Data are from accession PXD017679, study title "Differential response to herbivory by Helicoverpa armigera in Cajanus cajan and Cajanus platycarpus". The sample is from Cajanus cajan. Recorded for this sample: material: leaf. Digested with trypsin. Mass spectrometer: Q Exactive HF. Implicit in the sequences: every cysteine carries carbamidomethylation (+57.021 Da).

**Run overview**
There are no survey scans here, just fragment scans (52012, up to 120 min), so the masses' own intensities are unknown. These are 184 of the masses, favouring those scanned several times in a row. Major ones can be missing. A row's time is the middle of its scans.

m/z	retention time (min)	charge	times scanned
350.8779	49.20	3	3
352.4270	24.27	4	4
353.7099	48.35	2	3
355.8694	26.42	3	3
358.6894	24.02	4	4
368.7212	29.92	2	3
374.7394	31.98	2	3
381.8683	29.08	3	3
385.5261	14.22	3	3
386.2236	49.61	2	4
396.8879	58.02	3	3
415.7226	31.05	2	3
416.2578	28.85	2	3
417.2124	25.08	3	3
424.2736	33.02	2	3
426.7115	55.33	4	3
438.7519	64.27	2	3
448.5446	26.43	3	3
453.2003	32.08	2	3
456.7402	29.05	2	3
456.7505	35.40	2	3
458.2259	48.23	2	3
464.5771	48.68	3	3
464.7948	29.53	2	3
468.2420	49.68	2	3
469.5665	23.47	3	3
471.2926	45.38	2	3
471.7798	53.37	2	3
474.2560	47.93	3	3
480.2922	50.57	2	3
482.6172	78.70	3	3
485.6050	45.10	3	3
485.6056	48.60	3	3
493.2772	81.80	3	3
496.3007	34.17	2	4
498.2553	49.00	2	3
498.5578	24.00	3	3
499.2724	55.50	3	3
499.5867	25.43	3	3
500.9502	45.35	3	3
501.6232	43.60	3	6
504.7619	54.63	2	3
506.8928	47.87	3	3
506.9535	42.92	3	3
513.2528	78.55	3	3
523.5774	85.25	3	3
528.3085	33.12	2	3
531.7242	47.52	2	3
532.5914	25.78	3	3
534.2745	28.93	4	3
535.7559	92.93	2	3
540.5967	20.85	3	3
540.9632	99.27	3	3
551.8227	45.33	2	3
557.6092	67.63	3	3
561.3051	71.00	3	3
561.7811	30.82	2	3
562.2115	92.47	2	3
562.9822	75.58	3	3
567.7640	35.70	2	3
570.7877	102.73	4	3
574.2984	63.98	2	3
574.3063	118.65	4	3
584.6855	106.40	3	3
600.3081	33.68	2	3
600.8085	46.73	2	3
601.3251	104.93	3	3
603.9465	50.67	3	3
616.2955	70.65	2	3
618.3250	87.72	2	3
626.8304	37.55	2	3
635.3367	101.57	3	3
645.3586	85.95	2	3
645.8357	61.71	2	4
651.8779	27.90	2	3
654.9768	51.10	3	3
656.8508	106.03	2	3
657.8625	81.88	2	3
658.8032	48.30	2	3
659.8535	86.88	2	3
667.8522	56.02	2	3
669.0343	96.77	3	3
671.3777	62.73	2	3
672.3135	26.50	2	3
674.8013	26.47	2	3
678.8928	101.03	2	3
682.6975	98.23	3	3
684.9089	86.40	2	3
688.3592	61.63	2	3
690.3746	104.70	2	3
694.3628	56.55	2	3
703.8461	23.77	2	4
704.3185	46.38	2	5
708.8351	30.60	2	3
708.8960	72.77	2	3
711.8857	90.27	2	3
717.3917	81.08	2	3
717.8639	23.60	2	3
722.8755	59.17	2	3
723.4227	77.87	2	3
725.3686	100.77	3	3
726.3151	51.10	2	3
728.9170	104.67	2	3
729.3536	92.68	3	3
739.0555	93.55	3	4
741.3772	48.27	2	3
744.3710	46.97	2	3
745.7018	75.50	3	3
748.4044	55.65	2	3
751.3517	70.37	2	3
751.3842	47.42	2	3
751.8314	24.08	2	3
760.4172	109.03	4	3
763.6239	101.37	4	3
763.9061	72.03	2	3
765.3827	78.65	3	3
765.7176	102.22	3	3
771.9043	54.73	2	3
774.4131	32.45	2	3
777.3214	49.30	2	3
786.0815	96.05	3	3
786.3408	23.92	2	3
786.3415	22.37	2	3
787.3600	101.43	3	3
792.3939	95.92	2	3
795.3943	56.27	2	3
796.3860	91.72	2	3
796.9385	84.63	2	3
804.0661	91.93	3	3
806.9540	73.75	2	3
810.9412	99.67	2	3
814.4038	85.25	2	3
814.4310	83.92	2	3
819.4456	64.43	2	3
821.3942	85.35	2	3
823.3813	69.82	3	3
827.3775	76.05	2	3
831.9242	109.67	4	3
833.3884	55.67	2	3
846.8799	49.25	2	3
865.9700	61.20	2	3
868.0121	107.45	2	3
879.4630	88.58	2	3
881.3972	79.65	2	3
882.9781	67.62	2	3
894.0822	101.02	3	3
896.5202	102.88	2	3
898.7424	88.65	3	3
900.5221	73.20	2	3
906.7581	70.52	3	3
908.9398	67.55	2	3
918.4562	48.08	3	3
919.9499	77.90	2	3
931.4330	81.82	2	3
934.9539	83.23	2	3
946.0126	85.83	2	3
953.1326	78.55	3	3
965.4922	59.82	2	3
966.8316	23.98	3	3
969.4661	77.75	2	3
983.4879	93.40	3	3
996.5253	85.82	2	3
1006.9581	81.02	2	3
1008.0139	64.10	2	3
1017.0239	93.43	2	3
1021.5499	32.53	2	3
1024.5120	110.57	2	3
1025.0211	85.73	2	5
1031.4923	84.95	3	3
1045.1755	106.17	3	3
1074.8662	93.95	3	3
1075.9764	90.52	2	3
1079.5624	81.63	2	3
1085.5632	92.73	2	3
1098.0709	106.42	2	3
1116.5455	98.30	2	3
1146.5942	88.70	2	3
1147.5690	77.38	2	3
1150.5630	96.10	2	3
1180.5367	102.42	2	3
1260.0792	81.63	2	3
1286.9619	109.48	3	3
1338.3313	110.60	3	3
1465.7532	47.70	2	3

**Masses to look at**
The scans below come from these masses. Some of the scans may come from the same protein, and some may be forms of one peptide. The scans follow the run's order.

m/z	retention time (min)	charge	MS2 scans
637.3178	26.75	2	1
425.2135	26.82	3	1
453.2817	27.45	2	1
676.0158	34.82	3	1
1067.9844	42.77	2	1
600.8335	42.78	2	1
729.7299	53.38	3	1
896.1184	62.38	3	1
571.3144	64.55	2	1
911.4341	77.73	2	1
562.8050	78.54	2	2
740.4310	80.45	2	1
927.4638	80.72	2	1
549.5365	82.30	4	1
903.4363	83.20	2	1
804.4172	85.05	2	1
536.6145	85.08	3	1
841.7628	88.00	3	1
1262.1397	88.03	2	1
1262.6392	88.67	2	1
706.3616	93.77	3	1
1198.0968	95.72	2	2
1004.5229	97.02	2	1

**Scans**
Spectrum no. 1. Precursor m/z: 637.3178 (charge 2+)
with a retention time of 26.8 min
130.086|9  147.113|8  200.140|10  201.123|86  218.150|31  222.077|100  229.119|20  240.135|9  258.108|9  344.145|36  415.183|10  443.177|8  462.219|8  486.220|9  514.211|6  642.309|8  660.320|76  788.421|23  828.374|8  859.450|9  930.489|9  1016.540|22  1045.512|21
Ions assigned: 147.11 y1 +K | 218.15 y2 +A | 462.22 y4 +ED | 660.32 y6 +PT | 788.42 y7 +K | 859.45 y8 +A | 930.49 y9 +A | 1045.51 y10 +D | 229.12 b2 +DI | 344.15 b3 +D | 415.18 b4 +A | 486.22 b5 +A | 130.09 y1-NH3 | 200.14 y2-H2O | 642.31 y6-H2O | 201.12 a2 | 258.11 internal DAA | 443.18 internal PTED | 514.21 internal PTEDA
Assignment: DIDAAKPTEDAK
Probability: 0.99

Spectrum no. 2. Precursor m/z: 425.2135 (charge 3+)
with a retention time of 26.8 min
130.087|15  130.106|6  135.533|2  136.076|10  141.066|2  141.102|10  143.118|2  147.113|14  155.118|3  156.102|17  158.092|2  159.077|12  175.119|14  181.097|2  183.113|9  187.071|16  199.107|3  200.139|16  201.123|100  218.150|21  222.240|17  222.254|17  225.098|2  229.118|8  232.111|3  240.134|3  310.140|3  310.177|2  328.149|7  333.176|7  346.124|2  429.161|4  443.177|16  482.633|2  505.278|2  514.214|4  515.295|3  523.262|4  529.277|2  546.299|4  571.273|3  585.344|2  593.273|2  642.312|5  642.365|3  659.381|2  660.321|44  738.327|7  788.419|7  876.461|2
Same neutral mass as scan 1, at another charge and at about the same time. Recurring here: that scan's b2, y1, y2, y6 and y7.
Ions assigned: 147.11 y1 +K | 218.15 y2 +A | 333.18 y3 +D | 660.32 y6 +PTE | 788.42 y7 +K | 523.26 y10^2 +DAA | 229.12 b2 +DI | 130.09 y1-NH3 | 200.14 y2-H2O | 642.31 y6-H2O | 201.12 a2 | 159.08 internal DA-CO | 181.10 internal PT-H2O | 187.07 internal DA | 199.11 internal PT | 310.14 internal PTE-H2O | 328.15 internal PTE | 346.12 internal TED | 443.18 internal PTED | 514.21 internal PTEDA
Assignment: DIDAAKPTEDAK
Probability: 0.99

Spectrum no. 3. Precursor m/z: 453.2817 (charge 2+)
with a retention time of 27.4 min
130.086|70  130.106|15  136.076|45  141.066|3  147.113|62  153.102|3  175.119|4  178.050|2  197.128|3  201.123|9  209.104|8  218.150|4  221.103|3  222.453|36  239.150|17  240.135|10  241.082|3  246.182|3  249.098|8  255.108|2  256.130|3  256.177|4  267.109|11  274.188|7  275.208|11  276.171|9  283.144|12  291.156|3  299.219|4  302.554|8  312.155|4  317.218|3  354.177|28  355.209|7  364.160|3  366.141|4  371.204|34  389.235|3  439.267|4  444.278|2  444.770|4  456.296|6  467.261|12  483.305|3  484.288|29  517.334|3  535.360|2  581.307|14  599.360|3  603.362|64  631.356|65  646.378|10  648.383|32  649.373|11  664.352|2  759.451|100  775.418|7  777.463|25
Ions assigned: 147.11 y1 +K | 275.21 y2 +K | 535.36 y4 +LF | 256.18 b2 +VR | 371.20 b3 +D | 484.29 b4 +L | 631.36 b5 +F | 759.45 b6 +K | 130.09 y1-NH3 | 239.15 b2-NH3 | 354.18 b3-NH3 | 467.26 b4-NH3 | 456.30 a4 | 603.36 a5 | 444.28 precursor-H2O^2 | 444.77 precursor-NH3^2 | 276.17 internal FK
Assignment: VRDLFKK
Probability: 0.95

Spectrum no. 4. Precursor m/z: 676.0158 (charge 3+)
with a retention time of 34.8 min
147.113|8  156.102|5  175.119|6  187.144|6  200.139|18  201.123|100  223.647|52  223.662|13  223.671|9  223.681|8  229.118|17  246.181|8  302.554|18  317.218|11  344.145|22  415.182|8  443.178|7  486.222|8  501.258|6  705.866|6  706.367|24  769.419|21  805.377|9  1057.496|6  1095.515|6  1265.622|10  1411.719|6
Ions assigned: 147.11 y1 +K | 246.18 y2 +V | 317.22 y3 +A | 769.42 y7 | 705.87 y13^2 | 229.12 b2 +DI | 344.15 b3 +D | 415.18 b4 +A | 486.22 b5 +A | 201.12 a2 | 200.14 internal AK | 443.18 internal PTED | 706.37 y13^2 isotope
Assignment: DIDAAKPTEDAKSEHVAVK isolated at M+2
Probability: 0.99

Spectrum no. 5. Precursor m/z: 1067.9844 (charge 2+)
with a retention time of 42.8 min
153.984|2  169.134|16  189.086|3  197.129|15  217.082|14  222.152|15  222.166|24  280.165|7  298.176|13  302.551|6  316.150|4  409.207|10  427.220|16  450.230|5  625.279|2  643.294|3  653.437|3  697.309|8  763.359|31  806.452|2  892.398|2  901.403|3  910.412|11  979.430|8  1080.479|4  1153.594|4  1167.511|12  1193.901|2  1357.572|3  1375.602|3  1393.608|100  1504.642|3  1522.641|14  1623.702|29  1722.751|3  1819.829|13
Ions assigned: 450.23 y4 | 763.36 y7 +PSE | 892.40 y8 +E | 979.43 y9 +S | 1080.48 y10 +T | 1167.51 y11 +S | 1393.61 y13 +PE | 697.31 y13^2 | 1522.64 y14 +E | 1623.70 y15 +T | 1722.75 y16 +V | 1819.83 y17 +P | 910.41 y17^2 | 217.08 b2 +SE | 316.15 b3 +V | 1375.60 y13-H2O | 1504.64 y14-H2O | 901.40 y17-H2O^2 | 189.09 a2 | 169.13 internal VP-CO | 197.13 internal VP | 280.17 internal PVT-H2O | 298.18 internal PVT | 427.22 internal PVTE
Assignment: SEVPVTEPESTSEPSESTSR
Probability: 0.99

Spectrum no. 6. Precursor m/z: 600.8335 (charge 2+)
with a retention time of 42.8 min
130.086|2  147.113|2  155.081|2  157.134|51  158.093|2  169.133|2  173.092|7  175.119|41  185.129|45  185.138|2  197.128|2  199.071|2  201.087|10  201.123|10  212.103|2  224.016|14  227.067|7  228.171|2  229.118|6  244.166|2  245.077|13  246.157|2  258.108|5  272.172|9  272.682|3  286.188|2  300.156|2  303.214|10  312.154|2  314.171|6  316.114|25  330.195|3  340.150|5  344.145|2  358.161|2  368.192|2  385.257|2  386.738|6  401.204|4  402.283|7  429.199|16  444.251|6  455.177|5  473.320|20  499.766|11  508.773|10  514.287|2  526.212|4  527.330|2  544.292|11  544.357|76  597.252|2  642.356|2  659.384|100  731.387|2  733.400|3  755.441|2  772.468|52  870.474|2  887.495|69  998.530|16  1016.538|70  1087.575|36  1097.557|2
Ions assigned: 175.12 y1 +R | 303.21 y2 +K | 402.28 y3 +V | 473.32 y4 +A | 544.36 y5 +A | 272.68 y5^2 | 659.38 y6 +D | 330.20 y6^2 | 772.47 y7 +I | 386.74 y7^2 | 887.50 y8 +D | 444.25 y8^2 | 1016.54 y9 +E | 508.77 y9^2 | 1087.58 y10 +A | 544.29 y10^2 | 185.13 b2 +LA | 314.17 b3 +E | 429.20 b4 +D | 158.09 y1-NH3 | 286.19 y2-NH3 | 385.26 y3-NH3 | 527.33 y5-NH3 | 642.36 y6-NH3 | 755.44 y7-NH3 | 870.47 y8-NH3 | 998.53 y9-H2O | 499.77 y9-H2O^2 | 157.13 a2 | 401.20 a4 | 173.09 internal AE-CO | 201.09 internal AE | 201.12 internal DI-CO | 227.07 internal ED-H2O | 228.17 internal VK | 229.12 internal DI | 245.08 internal ED | 258.11 internal DAA | 300.16 internal IDA | 316.11 internal AED | 340.15 internal EDI-H2O | 344.15 internal DID | 358.16 internal EDI
Assignment: LAEDIDAAVKR
Probability: 0.99

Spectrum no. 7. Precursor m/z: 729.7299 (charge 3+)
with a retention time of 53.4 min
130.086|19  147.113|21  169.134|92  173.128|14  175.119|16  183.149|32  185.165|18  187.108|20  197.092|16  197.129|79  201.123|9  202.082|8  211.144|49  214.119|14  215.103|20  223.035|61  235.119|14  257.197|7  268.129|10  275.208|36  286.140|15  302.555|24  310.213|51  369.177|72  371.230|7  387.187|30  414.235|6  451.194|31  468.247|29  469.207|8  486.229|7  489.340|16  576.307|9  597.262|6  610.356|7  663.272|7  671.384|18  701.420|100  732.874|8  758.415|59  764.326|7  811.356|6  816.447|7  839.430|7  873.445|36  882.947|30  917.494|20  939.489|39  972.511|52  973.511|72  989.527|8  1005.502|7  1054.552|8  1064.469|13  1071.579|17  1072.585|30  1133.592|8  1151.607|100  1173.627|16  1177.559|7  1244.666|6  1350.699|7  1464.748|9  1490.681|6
Ions assigned: 147.11 y1 +K | 275.21 y2 +K | 489.34 y4 +TI | 701.42 y6 +PD | 816.45 y7 +D | 917.49 y8 +T | 1054.55 y9 +H | 1151.61 y10 +P | 576.31 y10^2 | 1350.70 y12 +AQ | 1464.75 y13 +N | 732.87 y13^2 | 839.43 y15^2 +NV | 882.95 y16^2 +S | 939.49 y17^2 +I | 211.14 b2 +IP | 310.21 b3 +V | 130.09 y1-NH3 | 257.20 y2-H2O | 1133.59 y10-H2O | 183.15 a2 | 414.24 internal VISN | 451.19 internal PHTD | 610.36 internal PVISNV | 663.27 internal PHTDPD
Assignment: IPVISNVNAQPHTDPDTIKK
Probability: 0.99

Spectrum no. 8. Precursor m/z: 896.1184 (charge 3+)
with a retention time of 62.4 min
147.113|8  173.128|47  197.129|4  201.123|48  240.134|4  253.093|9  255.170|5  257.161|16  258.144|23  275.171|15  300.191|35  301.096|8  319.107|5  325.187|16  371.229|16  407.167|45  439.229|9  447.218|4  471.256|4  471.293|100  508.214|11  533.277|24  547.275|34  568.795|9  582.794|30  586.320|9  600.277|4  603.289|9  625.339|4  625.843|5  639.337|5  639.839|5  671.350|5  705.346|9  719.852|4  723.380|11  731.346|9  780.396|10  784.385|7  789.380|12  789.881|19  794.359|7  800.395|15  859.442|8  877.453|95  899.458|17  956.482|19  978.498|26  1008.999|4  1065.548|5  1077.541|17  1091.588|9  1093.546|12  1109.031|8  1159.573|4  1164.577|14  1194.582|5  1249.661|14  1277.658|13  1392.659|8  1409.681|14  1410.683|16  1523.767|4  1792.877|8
Ions assigned: 147.11 y1 +K | 275.17 y2 +Q | 471.29 y4 +PV | 586.32 y5 +D | 723.38 y6 +H | 780.40 y7 +G | 877.45 y8 +P | 439.23 y8^2 | 978.50 y9 +T | 1091.59 y10 +L | 1249.66 y12 +GT | 1409.68 y13 +C | 705.35 y13^2 | 201.12 b2 +SL | 300.19 b3 +V | 371.23 b4 +A | 671.35 b6 +YH | 800.40 b7 +E | 899.46 b8 +V | 956.48 b9 +G | 1093.55 b10 +H | 547.28 b10^2 | 1164.58 b11 +A | 582.79 b11^2 | 1277.66 b12 +I | 639.34 b12^2 | 257.16 y2-H2O | 258.14 y2-NH3 | 859.44 y8-H2O | 1392.66 y13-NH3 | 789.38 b15-H2O^2 | 173.13 a2 | 1065.55 a10 | 197.13 internal PV | 253.09 internal HD | 301.10 internal CGT-H2O | 319.11 internal CGT | 325.19 internal PVQ | 407.17 internal PGHD | 603.29 internal PGHDPV | 639.84 b12^2 isotope | 789.88 b15-H2O^2 isotope | 1410.68 y13 isotope
Assignment: SLVAYHEVGHAICGTLTPGHDPVQK
Probability: 0.99

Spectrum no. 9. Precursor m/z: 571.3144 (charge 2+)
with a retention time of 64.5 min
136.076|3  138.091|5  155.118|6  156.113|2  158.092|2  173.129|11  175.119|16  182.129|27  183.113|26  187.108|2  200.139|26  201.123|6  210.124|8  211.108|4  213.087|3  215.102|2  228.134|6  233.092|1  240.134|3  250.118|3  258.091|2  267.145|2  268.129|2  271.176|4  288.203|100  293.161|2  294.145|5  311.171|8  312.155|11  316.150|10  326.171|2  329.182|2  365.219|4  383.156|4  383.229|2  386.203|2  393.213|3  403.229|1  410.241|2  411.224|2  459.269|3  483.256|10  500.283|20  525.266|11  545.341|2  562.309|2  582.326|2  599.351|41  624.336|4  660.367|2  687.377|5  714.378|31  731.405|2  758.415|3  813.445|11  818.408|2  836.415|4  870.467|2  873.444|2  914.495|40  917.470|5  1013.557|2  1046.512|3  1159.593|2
Ions assigned: 175.12 y1 +R | 288.20 y2 +I | 403.23 y3 +D | 500.28 y4 +P | 599.35 y5 +V | 714.38 y6 +D | 813.45 y7 +V | 914.50 y8 +T | 1013.56 y9 +V | 228.13 b2 +QV | 329.18 b3 +T | 158.09 y1-NH3 | 271.18 y2-NH3 | 386.20 y3-NH3 | 483.26 y4-NH3 | 582.33 y5-NH3 | 210.12 b2-H2O | 211.11 b2-NH3 | 311.17 b3-H2O | 312.16 b3-NH3 | 410.24 b4-H2O | 411.22 b4-NH3 | 525.27 b5-H2O | 624.34 b6-H2O | 836.42 b8-H2O | 200.14 a2 | 562.31 precursor-H2O^2 | 173.13 internal VT-CO | 183.11 internal VT-H2O | 187.11 internal VD-CO | 201.12 internal VT | 213.09 internal PD | 215.10 internal VD | 316.15 internal TVD | 326.17 internal PDI
Assignment: QVTVDVPDIR
Probability: 0.99

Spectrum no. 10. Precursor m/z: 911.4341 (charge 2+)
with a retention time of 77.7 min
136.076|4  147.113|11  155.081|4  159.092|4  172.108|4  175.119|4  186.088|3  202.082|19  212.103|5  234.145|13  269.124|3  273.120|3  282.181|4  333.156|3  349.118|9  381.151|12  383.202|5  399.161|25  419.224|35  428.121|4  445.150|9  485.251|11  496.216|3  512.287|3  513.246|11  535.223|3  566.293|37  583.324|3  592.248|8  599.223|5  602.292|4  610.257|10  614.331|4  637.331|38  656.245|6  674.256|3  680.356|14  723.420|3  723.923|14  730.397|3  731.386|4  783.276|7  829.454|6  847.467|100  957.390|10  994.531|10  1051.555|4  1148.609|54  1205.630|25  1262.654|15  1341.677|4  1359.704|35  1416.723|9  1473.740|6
Ions assigned: 147.11 y1 +K | 234.15 y2 +S | 419.22 y4 +GQ | 566.29 y5 +F | 637.33 y6 +A | 847.47 y8 +PL | 994.53 y9 +F | 1051.56 y10 +G | 1148.61 y11 +P | 1205.63 y12 +G | 1262.65 y13 +G | 1359.70 y14 +P | 680.36 y14^2 | 1416.72 y15 +G | 1473.74 y16 +G | 202.08 b3 +SGG | 349.12 b4 +M(+15.99) | 674.26 b9 | 829.45 y8-H2O | 399.16 b6-CH4SO | 445.15 b6-H2O | 496.22 b7-CH4SO | 599.22 b8-H2O | 610.26 b9-CH4SO | 656.25 b9-H2O | 957.39 b12-H2O | 155.08 internal GP | 186.09 internal GQ | 212.10 internal GGP | 269.12 internal GGPG | 273.12 internal GQS | 282.18 internal PLA | 333.16 internal FGQ | 512.29 internal PGFPL | 513.25 internal PGGPGF | 583.32 internal PGFPLA | 614.33 internal PLAFGQ
Assignment: SGGM(+15.99)GGPGGPGFPLAFGQSK
Probability: 0.99

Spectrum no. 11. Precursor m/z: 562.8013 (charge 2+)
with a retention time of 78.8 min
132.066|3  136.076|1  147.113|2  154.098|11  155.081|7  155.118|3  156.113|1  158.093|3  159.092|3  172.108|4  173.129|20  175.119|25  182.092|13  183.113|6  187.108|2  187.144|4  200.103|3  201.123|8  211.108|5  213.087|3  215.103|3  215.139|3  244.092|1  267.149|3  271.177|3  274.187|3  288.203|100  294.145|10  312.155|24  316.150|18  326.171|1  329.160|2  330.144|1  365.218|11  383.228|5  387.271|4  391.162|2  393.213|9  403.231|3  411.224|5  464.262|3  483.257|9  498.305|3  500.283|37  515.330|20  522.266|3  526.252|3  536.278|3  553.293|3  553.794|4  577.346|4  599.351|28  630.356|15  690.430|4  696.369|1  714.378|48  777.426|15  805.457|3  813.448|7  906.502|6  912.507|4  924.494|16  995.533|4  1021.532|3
Against scan 9, this peptide measures about 17.03 Da lighter. Recurring here: scan 9's y1, y2, y3, y4, y5, y6 and y7. Shifted by that mass: scan 9's b2 to 211.11, b3 to 312.16.
Ions assigned: 175.12 y1 +R | 288.20 y2 +I | 403.23 y3 +D | 500.28 y4 +P | 599.35 y5 +V | 714.38 y6 +D | 813.45 y7 +V | 211.11 b2 +(-17.03)-QV | 312.16 b3 +T | 411.22 b4 +V | 526.25 b5 +D | 158.09 y1-NH3 | 271.18 y2-NH3 | 483.26 y4-NH3 | 696.37 y6-H2O | 294.15 b3-H2O | 393.21 b4-H2O | 183.11 a2 | 383.23 a4 | 553.79 precursor-H2O^2 | 173.13 internal VT-CO | 187.11 internal VD-CO | 201.12 internal VT | 213.09 internal PD | 215.10 internal VD | 316.15 internal TVD | 326.17 internal PDI
Assignment: (-17.03)-QVTVDVPDIR
Probability: 0.99

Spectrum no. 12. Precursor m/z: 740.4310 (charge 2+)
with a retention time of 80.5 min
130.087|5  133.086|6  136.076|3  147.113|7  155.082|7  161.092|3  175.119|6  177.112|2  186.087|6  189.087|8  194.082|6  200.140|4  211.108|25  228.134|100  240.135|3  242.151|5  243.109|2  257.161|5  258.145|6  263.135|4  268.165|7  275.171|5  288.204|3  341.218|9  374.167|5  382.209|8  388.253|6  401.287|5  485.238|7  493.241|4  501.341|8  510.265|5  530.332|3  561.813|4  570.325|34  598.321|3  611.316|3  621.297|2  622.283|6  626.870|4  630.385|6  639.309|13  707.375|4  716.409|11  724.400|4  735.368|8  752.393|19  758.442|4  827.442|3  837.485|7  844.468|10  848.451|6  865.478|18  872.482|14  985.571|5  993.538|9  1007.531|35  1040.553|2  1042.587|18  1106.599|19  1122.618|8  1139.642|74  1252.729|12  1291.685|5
Ions assigned: 147.11 y1 +K | 275.17 y2 +Q | 388.25 y3 +L | 501.34 y4 +L | 630.39 y5 +E | 758.44 y6 +Q | 872.48 y7 +N | 985.57 y8 +L | 1042.59 y9 +G | 1139.64 y10 +P | 570.33 y10^2 | 1252.73 y11 +L | 626.87 y11^2 | 228.13 b2 +VQ | 341.22 b3 +L | 130.09 y1-NH3 | 257.16 y2-H2O | 258.15 y2-NH3 | 1122.62 y10-NH3 | 561.81 y10-NH3^2 | 211.11 b2-NH3 | 200.14 a2 | 155.08 internal PG | 242.15 internal QL | 243.11 internal NQ | 268.17 internal LPG | 382.21 internal PGLN | 485.24 internal LNQE | 510.27 internal PGLNQ | 639.31 internal PGLNQE
Assignment: VQLPGLNQELLQK
Probability: 0.99

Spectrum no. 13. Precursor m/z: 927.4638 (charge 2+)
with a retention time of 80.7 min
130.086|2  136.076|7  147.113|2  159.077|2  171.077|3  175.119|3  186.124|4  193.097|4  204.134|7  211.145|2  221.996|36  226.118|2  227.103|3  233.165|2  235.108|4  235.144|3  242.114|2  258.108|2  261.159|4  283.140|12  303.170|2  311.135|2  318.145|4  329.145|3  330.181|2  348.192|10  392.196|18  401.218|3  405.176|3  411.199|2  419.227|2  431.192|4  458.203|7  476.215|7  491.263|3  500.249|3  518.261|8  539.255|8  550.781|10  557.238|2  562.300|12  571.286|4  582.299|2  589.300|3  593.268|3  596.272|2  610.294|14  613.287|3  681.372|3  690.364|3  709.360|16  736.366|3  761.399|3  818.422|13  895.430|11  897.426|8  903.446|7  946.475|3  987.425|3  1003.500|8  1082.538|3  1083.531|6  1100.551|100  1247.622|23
Ions assigned: 147.11 y1 +K | 204.13 y2 +G | 392.20 y4 +GM | 491.26 y5 +V | 562.30 y6 +A | 690.36 y7 +Q | 761.40 y8 +A | 818.42 y9 +G | 946.48 y10 +Q | 1003.50 y11 +G | 1100.55 y12 +P | 550.78 y12^2 | 1247.62 y13 +F | 159.08 b2 +AS | 130.09 y1-NH3 | 186.12 y2-H2O | 318.15 y3-NH3 | 1083.53 y12-NH3 | 242.11 b3-H2O | 329.15 b4-H2O | 476.22 b5-H2O | 589.30 b6-H2O | 736.37 b7-H2O | 233.17 internal FL-CO | 235.11 internal SF | 261.16 internal FL | 283.14 internal PGQ | 330.18 internal SFL-H2O | 348.19 internal SFL | 411.20 internal PGQGA | 539.26 internal PGQGAQ
Assignment: ASTSFLFPGQGAQAVGMGK
Probability: 0.99

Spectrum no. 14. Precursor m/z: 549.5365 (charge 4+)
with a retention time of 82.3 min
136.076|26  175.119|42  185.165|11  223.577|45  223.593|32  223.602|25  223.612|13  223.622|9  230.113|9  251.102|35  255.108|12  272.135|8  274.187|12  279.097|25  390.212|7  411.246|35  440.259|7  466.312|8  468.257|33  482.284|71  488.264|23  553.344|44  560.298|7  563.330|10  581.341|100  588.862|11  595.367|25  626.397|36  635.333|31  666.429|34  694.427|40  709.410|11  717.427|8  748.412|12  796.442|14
Ions assigned: nothing assigned
Assignment: no confident match

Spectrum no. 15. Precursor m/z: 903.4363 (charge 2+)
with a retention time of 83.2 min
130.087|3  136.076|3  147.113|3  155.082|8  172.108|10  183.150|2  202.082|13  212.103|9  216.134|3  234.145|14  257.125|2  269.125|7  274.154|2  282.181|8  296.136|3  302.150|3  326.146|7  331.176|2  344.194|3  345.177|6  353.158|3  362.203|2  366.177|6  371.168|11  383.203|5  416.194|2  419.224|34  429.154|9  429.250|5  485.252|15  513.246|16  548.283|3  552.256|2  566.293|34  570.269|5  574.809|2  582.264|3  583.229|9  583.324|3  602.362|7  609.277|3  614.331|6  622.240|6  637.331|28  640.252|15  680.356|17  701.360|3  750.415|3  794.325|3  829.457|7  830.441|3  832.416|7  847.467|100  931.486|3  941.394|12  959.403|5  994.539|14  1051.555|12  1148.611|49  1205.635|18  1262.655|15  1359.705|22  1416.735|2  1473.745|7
Compared with scan 10, this peptide measures about 16.00 Da lighter. The peaks in common include scan 10's y10, y11, y12, y13, y14, y14^2, y15 and y16.
Ions assigned: 147.11 y1 +K | 234.15 y2 +S | 362.20 y3 +Q | 419.22 y4 +G | 566.29 y5 +F | 637.33 y6 +A | 750.42 y7 +L | 847.47 y8 +P | 994.54 y9 +F | 1051.56 y10 +G | 1148.61 y11 +P | 574.81 y11^2 | 1205.64 y12 +G | 1262.66 y13 +G | 1359.71 y14 +P | 680.36 y14^2 | 1416.74 y15 +G | 1473.75 y16 +G | 202.08 b3 +SGG | 959.40 b12 | 130.09 y1-NH3 | 216.13 y2-H2O | 344.19 y3-H2O | 345.18 y3-NH3 | 548.28 y5-H2O | 829.46 y8-H2O | 830.44 y8-NH3 | 429.15 b6-H2O | 583.23 b8-H2O | 640.25 b9-H2O | 794.33 b11-H2O | 941.39 b12-H2O | 155.08 internal GP | 212.10 internal GGP | 269.13 internal GGPG | 282.18 internal PLA | 302.15 internal PGF | 366.18 internal PGGPG | 429.25 internal FPLA | 513.25 internal PGGPGF | 583.32 internal PGFPLA | 614.33 internal PLAFGQ
Assignment: SGGMGGPGGPGFPLAFGQSK
Probability: 0.99

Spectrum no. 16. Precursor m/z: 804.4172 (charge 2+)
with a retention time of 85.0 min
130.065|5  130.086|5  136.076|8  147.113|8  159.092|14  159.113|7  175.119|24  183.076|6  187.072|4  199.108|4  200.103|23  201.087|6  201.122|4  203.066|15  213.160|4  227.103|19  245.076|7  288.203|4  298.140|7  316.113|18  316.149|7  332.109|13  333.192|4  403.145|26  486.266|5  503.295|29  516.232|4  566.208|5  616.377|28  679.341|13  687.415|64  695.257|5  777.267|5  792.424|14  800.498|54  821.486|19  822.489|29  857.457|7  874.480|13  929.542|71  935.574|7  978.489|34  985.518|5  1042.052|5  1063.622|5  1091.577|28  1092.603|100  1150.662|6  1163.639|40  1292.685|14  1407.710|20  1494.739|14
Ions assigned: 175.12 y1 +R | 288.20 y2 +I | 503.30 y4 +SQ | 616.38 y5 +L | 687.42 y6 +A | 800.50 y7 +I | 929.54 y8 +E | 1092.60 y9 +Y | 1163.64 y10 +A | 1292.69 y11 +E | 1407.71 y12 +D | 1494.74 y13 +S | 201.12 b2 +IS | 316.15 b3 +D | 516.23 b5 +EA | 486.27 y4-NH3 | 298.14 b3-H2O | 183.08 internal EA-H2O | 201.09 internal EA | 203.07 internal SD | 245.08 internal DE | 316.11 internal DEA | 332.11 internal SDE | 403.15 internal SDEA | 136.08 imm Y
Assignment: ISDEAYEIALSQIR
Probability: 0.99

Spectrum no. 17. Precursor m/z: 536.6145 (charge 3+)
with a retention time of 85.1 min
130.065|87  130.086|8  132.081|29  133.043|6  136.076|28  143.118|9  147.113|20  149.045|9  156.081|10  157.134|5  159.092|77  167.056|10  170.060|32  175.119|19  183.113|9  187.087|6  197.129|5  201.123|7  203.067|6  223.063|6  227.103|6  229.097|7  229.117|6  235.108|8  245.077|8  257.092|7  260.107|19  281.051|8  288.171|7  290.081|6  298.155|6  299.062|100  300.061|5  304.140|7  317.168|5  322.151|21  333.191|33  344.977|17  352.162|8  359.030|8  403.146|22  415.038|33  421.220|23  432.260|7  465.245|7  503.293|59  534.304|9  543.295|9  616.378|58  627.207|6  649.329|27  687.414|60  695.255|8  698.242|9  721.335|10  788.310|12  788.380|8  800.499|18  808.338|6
The same neutral mass as scan 16, at another charge and at about the same time. Recurring here: scan 16's b2, y1, y4, y5, y6 and y7.
Ions assigned: 175.12 y1 +R | 503.29 y4 +SQI | 616.38 y5 +L | 687.41 y6 +A | 800.50 y7 +I | 201.12 b2 +IS | 808.34 b7 | 183.11 b2-H2O | 403.15 internal SDEA | 136.08 imm Y
Assignment: ISDEAYEIALSQIR
Probability: 0.90

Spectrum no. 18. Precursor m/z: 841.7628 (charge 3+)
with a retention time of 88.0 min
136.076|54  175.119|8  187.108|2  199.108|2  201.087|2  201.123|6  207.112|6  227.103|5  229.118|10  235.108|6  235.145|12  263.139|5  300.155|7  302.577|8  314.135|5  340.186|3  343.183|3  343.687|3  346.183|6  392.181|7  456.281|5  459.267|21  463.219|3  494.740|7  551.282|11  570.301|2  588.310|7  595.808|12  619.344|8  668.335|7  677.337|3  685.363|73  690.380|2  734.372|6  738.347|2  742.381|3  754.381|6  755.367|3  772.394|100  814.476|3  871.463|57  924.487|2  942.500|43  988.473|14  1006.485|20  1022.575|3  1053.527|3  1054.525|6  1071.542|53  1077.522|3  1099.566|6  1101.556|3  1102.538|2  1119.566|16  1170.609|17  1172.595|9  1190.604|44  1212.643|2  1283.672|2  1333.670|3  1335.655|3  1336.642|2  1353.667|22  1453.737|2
Ions assigned: 175.12 y1 +R | 346.18 y3 +GN | 459.27 y4 +L | 588.31 y5 +E | 685.36 y6 +P | 343.18 y6^2 | 772.39 y7 +S | 871.46 y8 +V | 942.50 y9 +A | 1071.54 y10 +E | 1170.61 y11 +V | 1333.67 y12 +Y | 456.28 b4 | 619.34 b5 +Y | 734.37 b6 +D | 1006.49 b9 +NGT | 1119.57 b10 +I | 1190.60 b11 +A | 595.81 b11^2 | 1353.67 b12 +Y | 677.34 b12^2 | 570.30 y5-H2O | 668.34 y6-NH3 | 754.38 y7-H2O | 755.37 y7-NH3 | 924.49 y9-H2O | 1053.53 y10-H2O | 1054.53 y10-NH3 | 988.47 b9-H2O | 494.74 b9-H2O^2 | 1101.56 b10-H2O | 1102.54 b10-NH3 | 551.28 b10-H2O^2 | 1172.60 b11-H2O | 1335.66 b12-H2O | 1336.64 b12-NH3 | 187.11 internal VS | 199.11 internal PE-CO | 201.09 internal EA | 201.12 internal DL-CO | 207.11 internal AY-CO | 227.10 internal PE | 229.12 internal DL | 235.11 internal AY | 235.15 internal YV-CO | 263.14 internal YV | 300.16 internal VEA | 314.14 internal SPE | 340.19 internal PEL | 392.18 internal DLY | 463.22 internal AYVE | 136.08 imm Y
Assignment: KVDLYDNGTIAYVEAVSPELGNR
Probability: 0.99

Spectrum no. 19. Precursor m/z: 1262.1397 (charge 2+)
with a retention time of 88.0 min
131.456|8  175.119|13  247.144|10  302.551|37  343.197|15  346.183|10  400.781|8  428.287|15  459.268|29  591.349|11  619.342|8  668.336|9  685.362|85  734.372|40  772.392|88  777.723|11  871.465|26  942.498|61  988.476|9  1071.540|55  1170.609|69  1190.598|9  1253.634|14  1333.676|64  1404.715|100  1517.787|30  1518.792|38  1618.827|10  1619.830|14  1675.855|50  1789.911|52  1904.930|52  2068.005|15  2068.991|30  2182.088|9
Same neutral mass as scan 18, in a different charge state and at about the same time. Recurring here: that scan's y4, y6, y7, y8, y9, y10, y11 and y12.
Ions assigned: 175.12 y1 +R | 346.18 y3 +GN | 459.27 y4 +L | 685.36 y6 +PE | 772.39 y7 +S | 871.47 y8 +V | 942.50 y9 +A | 1071.54 y10 +E | 1170.61 y11 +V | 1333.68 y12 +Y | 1404.72 y13 +A | 1517.79 y14 +I | 1618.83 y15 +T | 1675.86 y16 +G | 1789.91 y17 +N | 1904.93 y18 +D | 2068.01 y19 +Y | 343.20 b3 +KVD | 619.34 b5 +LY | 734.37 b6 +D | 1190.60 b11 | 668.34 y6-NH3 | 988.48 b9-H2O | 591.35 a5 | 1253.63 precursor-NH3^2 | 1518.79 y14 isotope | 1619.83 y15 isotope | 2068.99 y19 isotope
Assignment: KVDLYDNGTIAYVEAVSPELGNR
Probability: 0.99

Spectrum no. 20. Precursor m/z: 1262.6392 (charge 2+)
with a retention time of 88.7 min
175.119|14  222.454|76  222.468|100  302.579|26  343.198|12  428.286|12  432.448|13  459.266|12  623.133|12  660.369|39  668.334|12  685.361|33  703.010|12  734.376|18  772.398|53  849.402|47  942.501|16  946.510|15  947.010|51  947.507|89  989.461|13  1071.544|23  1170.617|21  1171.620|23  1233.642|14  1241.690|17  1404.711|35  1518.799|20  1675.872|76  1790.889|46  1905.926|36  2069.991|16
Relative to scan 18, the neutral mass is about 1.00 Da heavier. Recurring here: scan 18's b6, y1, y4, y6, y7, y9, y10 and y11.
Ions assigned: 175.12 y1 +R | 459.27 y4 +LGN | 685.36 y6 +PE | 772.40 y7 +S | 942.50 y9 +AV | 1071.54 y10 +E | 1170.62 y11 +V | 1404.71 y13 +AY | 1675.87 y16 +GTI | 1790.89 y17 +N(+0.98) | 1905.93 y18 +D | 343.20 b3 +KVD | 734.38 b6 +LYD | 849.40 b7 +N(+0.98) | 668.33 y6-NH3 | 989.46 b9-H2O | 1171.62 y11 isotope
Assignment: KVDLYDN(+0.98)GTIAYVEAVSPELGNR
Probability: 0.90

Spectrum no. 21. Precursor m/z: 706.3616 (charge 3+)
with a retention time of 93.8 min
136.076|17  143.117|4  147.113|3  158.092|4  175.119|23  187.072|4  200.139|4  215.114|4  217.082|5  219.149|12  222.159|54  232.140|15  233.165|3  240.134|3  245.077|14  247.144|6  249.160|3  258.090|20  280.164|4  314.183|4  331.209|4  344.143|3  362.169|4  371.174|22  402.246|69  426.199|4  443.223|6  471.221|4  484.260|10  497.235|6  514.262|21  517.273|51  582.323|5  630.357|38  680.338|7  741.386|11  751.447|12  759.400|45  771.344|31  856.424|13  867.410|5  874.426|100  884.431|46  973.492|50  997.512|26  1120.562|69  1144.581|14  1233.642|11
Ions assigned: 175.12 y1 +R | 232.14 y2 +G | 331.21 y3 +V | 402.25 y4 +A | 517.27 y5 +D | 630.36 y6 +I | 759.40 y7 +E | 874.43 y8 +D | 973.49 y9 +V | 1120.56 y10 +F | 1233.64 y11 +I | 200.14 b2 +AK | 443.22 b4 +EN | 514.26 b5 +A | 771.34 b7 +PC | 884.43 b8 +I | 997.51 b9 +I | 1144.58 b10 +F | 158.09 y1-NH3 | 215.11 y2-NH3 | 314.18 y3-NH3 | 741.39 y7-H2O | 426.20 b4-NH3 | 497.24 b5-NH3 | 867.41 b8-NH3 | 187.07 internal DA | 217.08 internal DE-CO | 219.15 internal FV-CO | 245.08 internal DE | 247.14 internal FV | 258.09 internal PC | 344.14 internal VDE | 362.17 internal FVD | 371.17 internal PCI | 484.26 internal PCII
Assignment: AKENAPCIIFVDEIDAVGR
Probability: 0.99

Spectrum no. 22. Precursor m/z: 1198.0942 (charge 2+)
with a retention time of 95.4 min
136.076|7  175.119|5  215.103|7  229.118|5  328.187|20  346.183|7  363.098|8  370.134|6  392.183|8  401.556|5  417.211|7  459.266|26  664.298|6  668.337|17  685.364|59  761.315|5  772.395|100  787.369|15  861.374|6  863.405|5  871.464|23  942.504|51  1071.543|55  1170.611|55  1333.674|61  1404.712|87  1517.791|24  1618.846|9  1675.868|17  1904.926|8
Compared with scan 19, this peptide measures about 128.09 Da lighter. Recurring here: that scan's y10, y11, y12, y13, y14, y15, y16 and y18. Shifted by that mass: that scan's b3 to 215.10 (b2 here).
Ions assigned: 175.12 y1 +R | 346.18 y3 +GN | 459.27 y4 +L | 685.36 y6 +PE | 772.40 y7 +S | 871.46 y8 +V | 942.50 y9 +A | 1071.54 y10 +E | 1170.61 y11 +V | 1333.67 y12 +Y | 1404.71 y13 +A | 1517.79 y14 +I | 1618.85 y15 +T | 1675.87 y16 +G | 1904.93 y18 +DN | 215.10 b2 +VD | 328.19 b3 +L | 668.34 y6-NH3 | 229.12 internal DL | 392.18 internal DLY | 136.08 imm Y
Assignment: VDLYDNGTIAYVEAVSPELGNR
Probability: 0.99

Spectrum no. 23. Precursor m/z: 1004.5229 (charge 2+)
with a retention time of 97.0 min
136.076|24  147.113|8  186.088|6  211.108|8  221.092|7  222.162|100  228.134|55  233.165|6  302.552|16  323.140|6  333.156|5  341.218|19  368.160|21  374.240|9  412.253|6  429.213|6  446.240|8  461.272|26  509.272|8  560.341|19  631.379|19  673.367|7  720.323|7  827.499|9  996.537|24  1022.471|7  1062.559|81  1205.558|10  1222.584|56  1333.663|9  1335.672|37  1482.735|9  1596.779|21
Ions assigned: 147.11 y1 +K | 374.24 y4 +GGL | 461.27 y5 +S | 560.34 y6 +V | 631.38 y7 +A | 1062.56 y11 | 1222.58 y12 +C | 1335.67 y13 +L | 1482.74 y14 +F | 1596.78 y15 +N | 228.13 b2 +VQ | 341.22 b3 +I | 412.25 b4 +A | 673.37 b6 +NF | 1205.56 y12-NH3 | 211.11 b2-NH3 | 509.27 b5-NH3 | 186.09 internal AN | 333.16 internal ANF | 446.24 internal IANF | 136.08 imm Y
Assignment: VQIANFLCPGNYAVSGGLK
Probability: 0.99

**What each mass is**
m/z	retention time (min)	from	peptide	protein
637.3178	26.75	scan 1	DIDAAKPTEDAK	Membrane steroid-binding protein 1 (A0A151U6J7)
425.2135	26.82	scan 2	DIDAAKPTEDAK	Membrane steroid-binding protein 1 (A0A151U6J7)
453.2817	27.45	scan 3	VRDLFKK	AAA+ ATPase domain-containing protein (A0A151S648)
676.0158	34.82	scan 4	DIDAAKPTEDAKSEHVAVK isolated at M+2	Membrane steroid-binding protein 1 (A0A151U6J7)
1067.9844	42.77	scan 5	SEVPVTEPESTSEPSESTSR	Membrane steroid-binding protein 1 (A0A151U6J7)
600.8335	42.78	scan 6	LAEDIDAAVKR	a variant or close relative of AAA+ ATPase domain-containing protein (A0A151S648)
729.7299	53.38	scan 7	IPVISNVNAQPHTDPDTIKK	Malonyl-CoA:ACP transacylase (MAT) domain-containing protein (A0A151UA49)
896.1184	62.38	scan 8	SLVAYHEVGHAICGTLTPGHDPVQK	a variant or close relative of AAA+ ATPase domain-containing protein (A0A151S648)
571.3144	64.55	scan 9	QVTVDVPDIR	AAA+ ATPase domain-containing protein (A0A151S648)
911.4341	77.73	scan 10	SGGM(+15.99)GGPGGPGFPLAFGQSK	AAA+ ATPase domain-containing protein (A0A151S648)
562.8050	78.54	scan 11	(-17.03)-QVTVDVPDIR	AAA+ ATPase domain-containing protein (A0A151S648)
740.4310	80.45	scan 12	VQLPGLNQELLQK	AAA+ ATPase domain-containing protein (A0A151S648)
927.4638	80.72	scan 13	ASTSFLFPGQGAQAVGMGK	Malonyl-CoA:ACP transacylase (MAT) domain-containing protein (A0A151UA49)
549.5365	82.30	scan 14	no label	-
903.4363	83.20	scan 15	SGGMGGPGGPGFPLAFGQSK	AAA+ ATPase domain-containing protein (A0A151S648)
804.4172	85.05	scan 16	ISDEAYEIALSQIR	a variant or close relative of AAA+ ATPase domain-containing protein (A0A151S648)
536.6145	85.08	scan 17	ISDEAYEIALSQIR	a variant or close relative of AAA+ ATPase domain-containing protein (A0A151S648)
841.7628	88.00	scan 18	KVDLYDNGTIAYVEAVSPELGNR	AAA+ ATPase domain-containing protein (A0A151S648)
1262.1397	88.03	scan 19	KVDLYDNGTIAYVEAVSPELGNR	AAA+ ATPase domain-containing protein (A0A151S648)
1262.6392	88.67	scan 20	KVDLYDN(+0.98)GTIAYVEAVSPELGNR	AAA+ ATPase domain-containing protein (A0A151S648)
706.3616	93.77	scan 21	AKENAPCIIFVDEIDAVGR	a variant or close relative of AAA+ ATPase domain-containing protein (A0A151S648)
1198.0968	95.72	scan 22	VDLYDNGTIAYVEAVSPELGNR	AAA+ ATPase domain-containing protein (A0A151S648)
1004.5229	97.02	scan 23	VQIANFLCPGNYAVSGGLK	Malonyl-CoA:ACP transacylase (MAT) domain-containing protein (A0A151UA49)

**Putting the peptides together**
- Scans 1, 2, 4 and 5: 3 peptides of Membrane steroid-binding protein 1 (KK1_007581, A0A151U6J7). These scans cover residues 110-148 of its 161 residues.
- Scans 3, 6, 8, 9, 10, 11, 12, 15, 16, 17, 18, 19, 20, 21 and 22: 10 peptides of AAA+ ATPase domain-containing protein (KK1_027962, A0A151S648) or of its close relatives.
- Scans 7, 13 and 23: 3 peptides of Malonyl-CoA:ACP transacylase (MAT) domain-containing protein (KK1_020431, A0A151UA49). These scans cover residues 74-92, 236-254 and 306-325 of its 379 residues.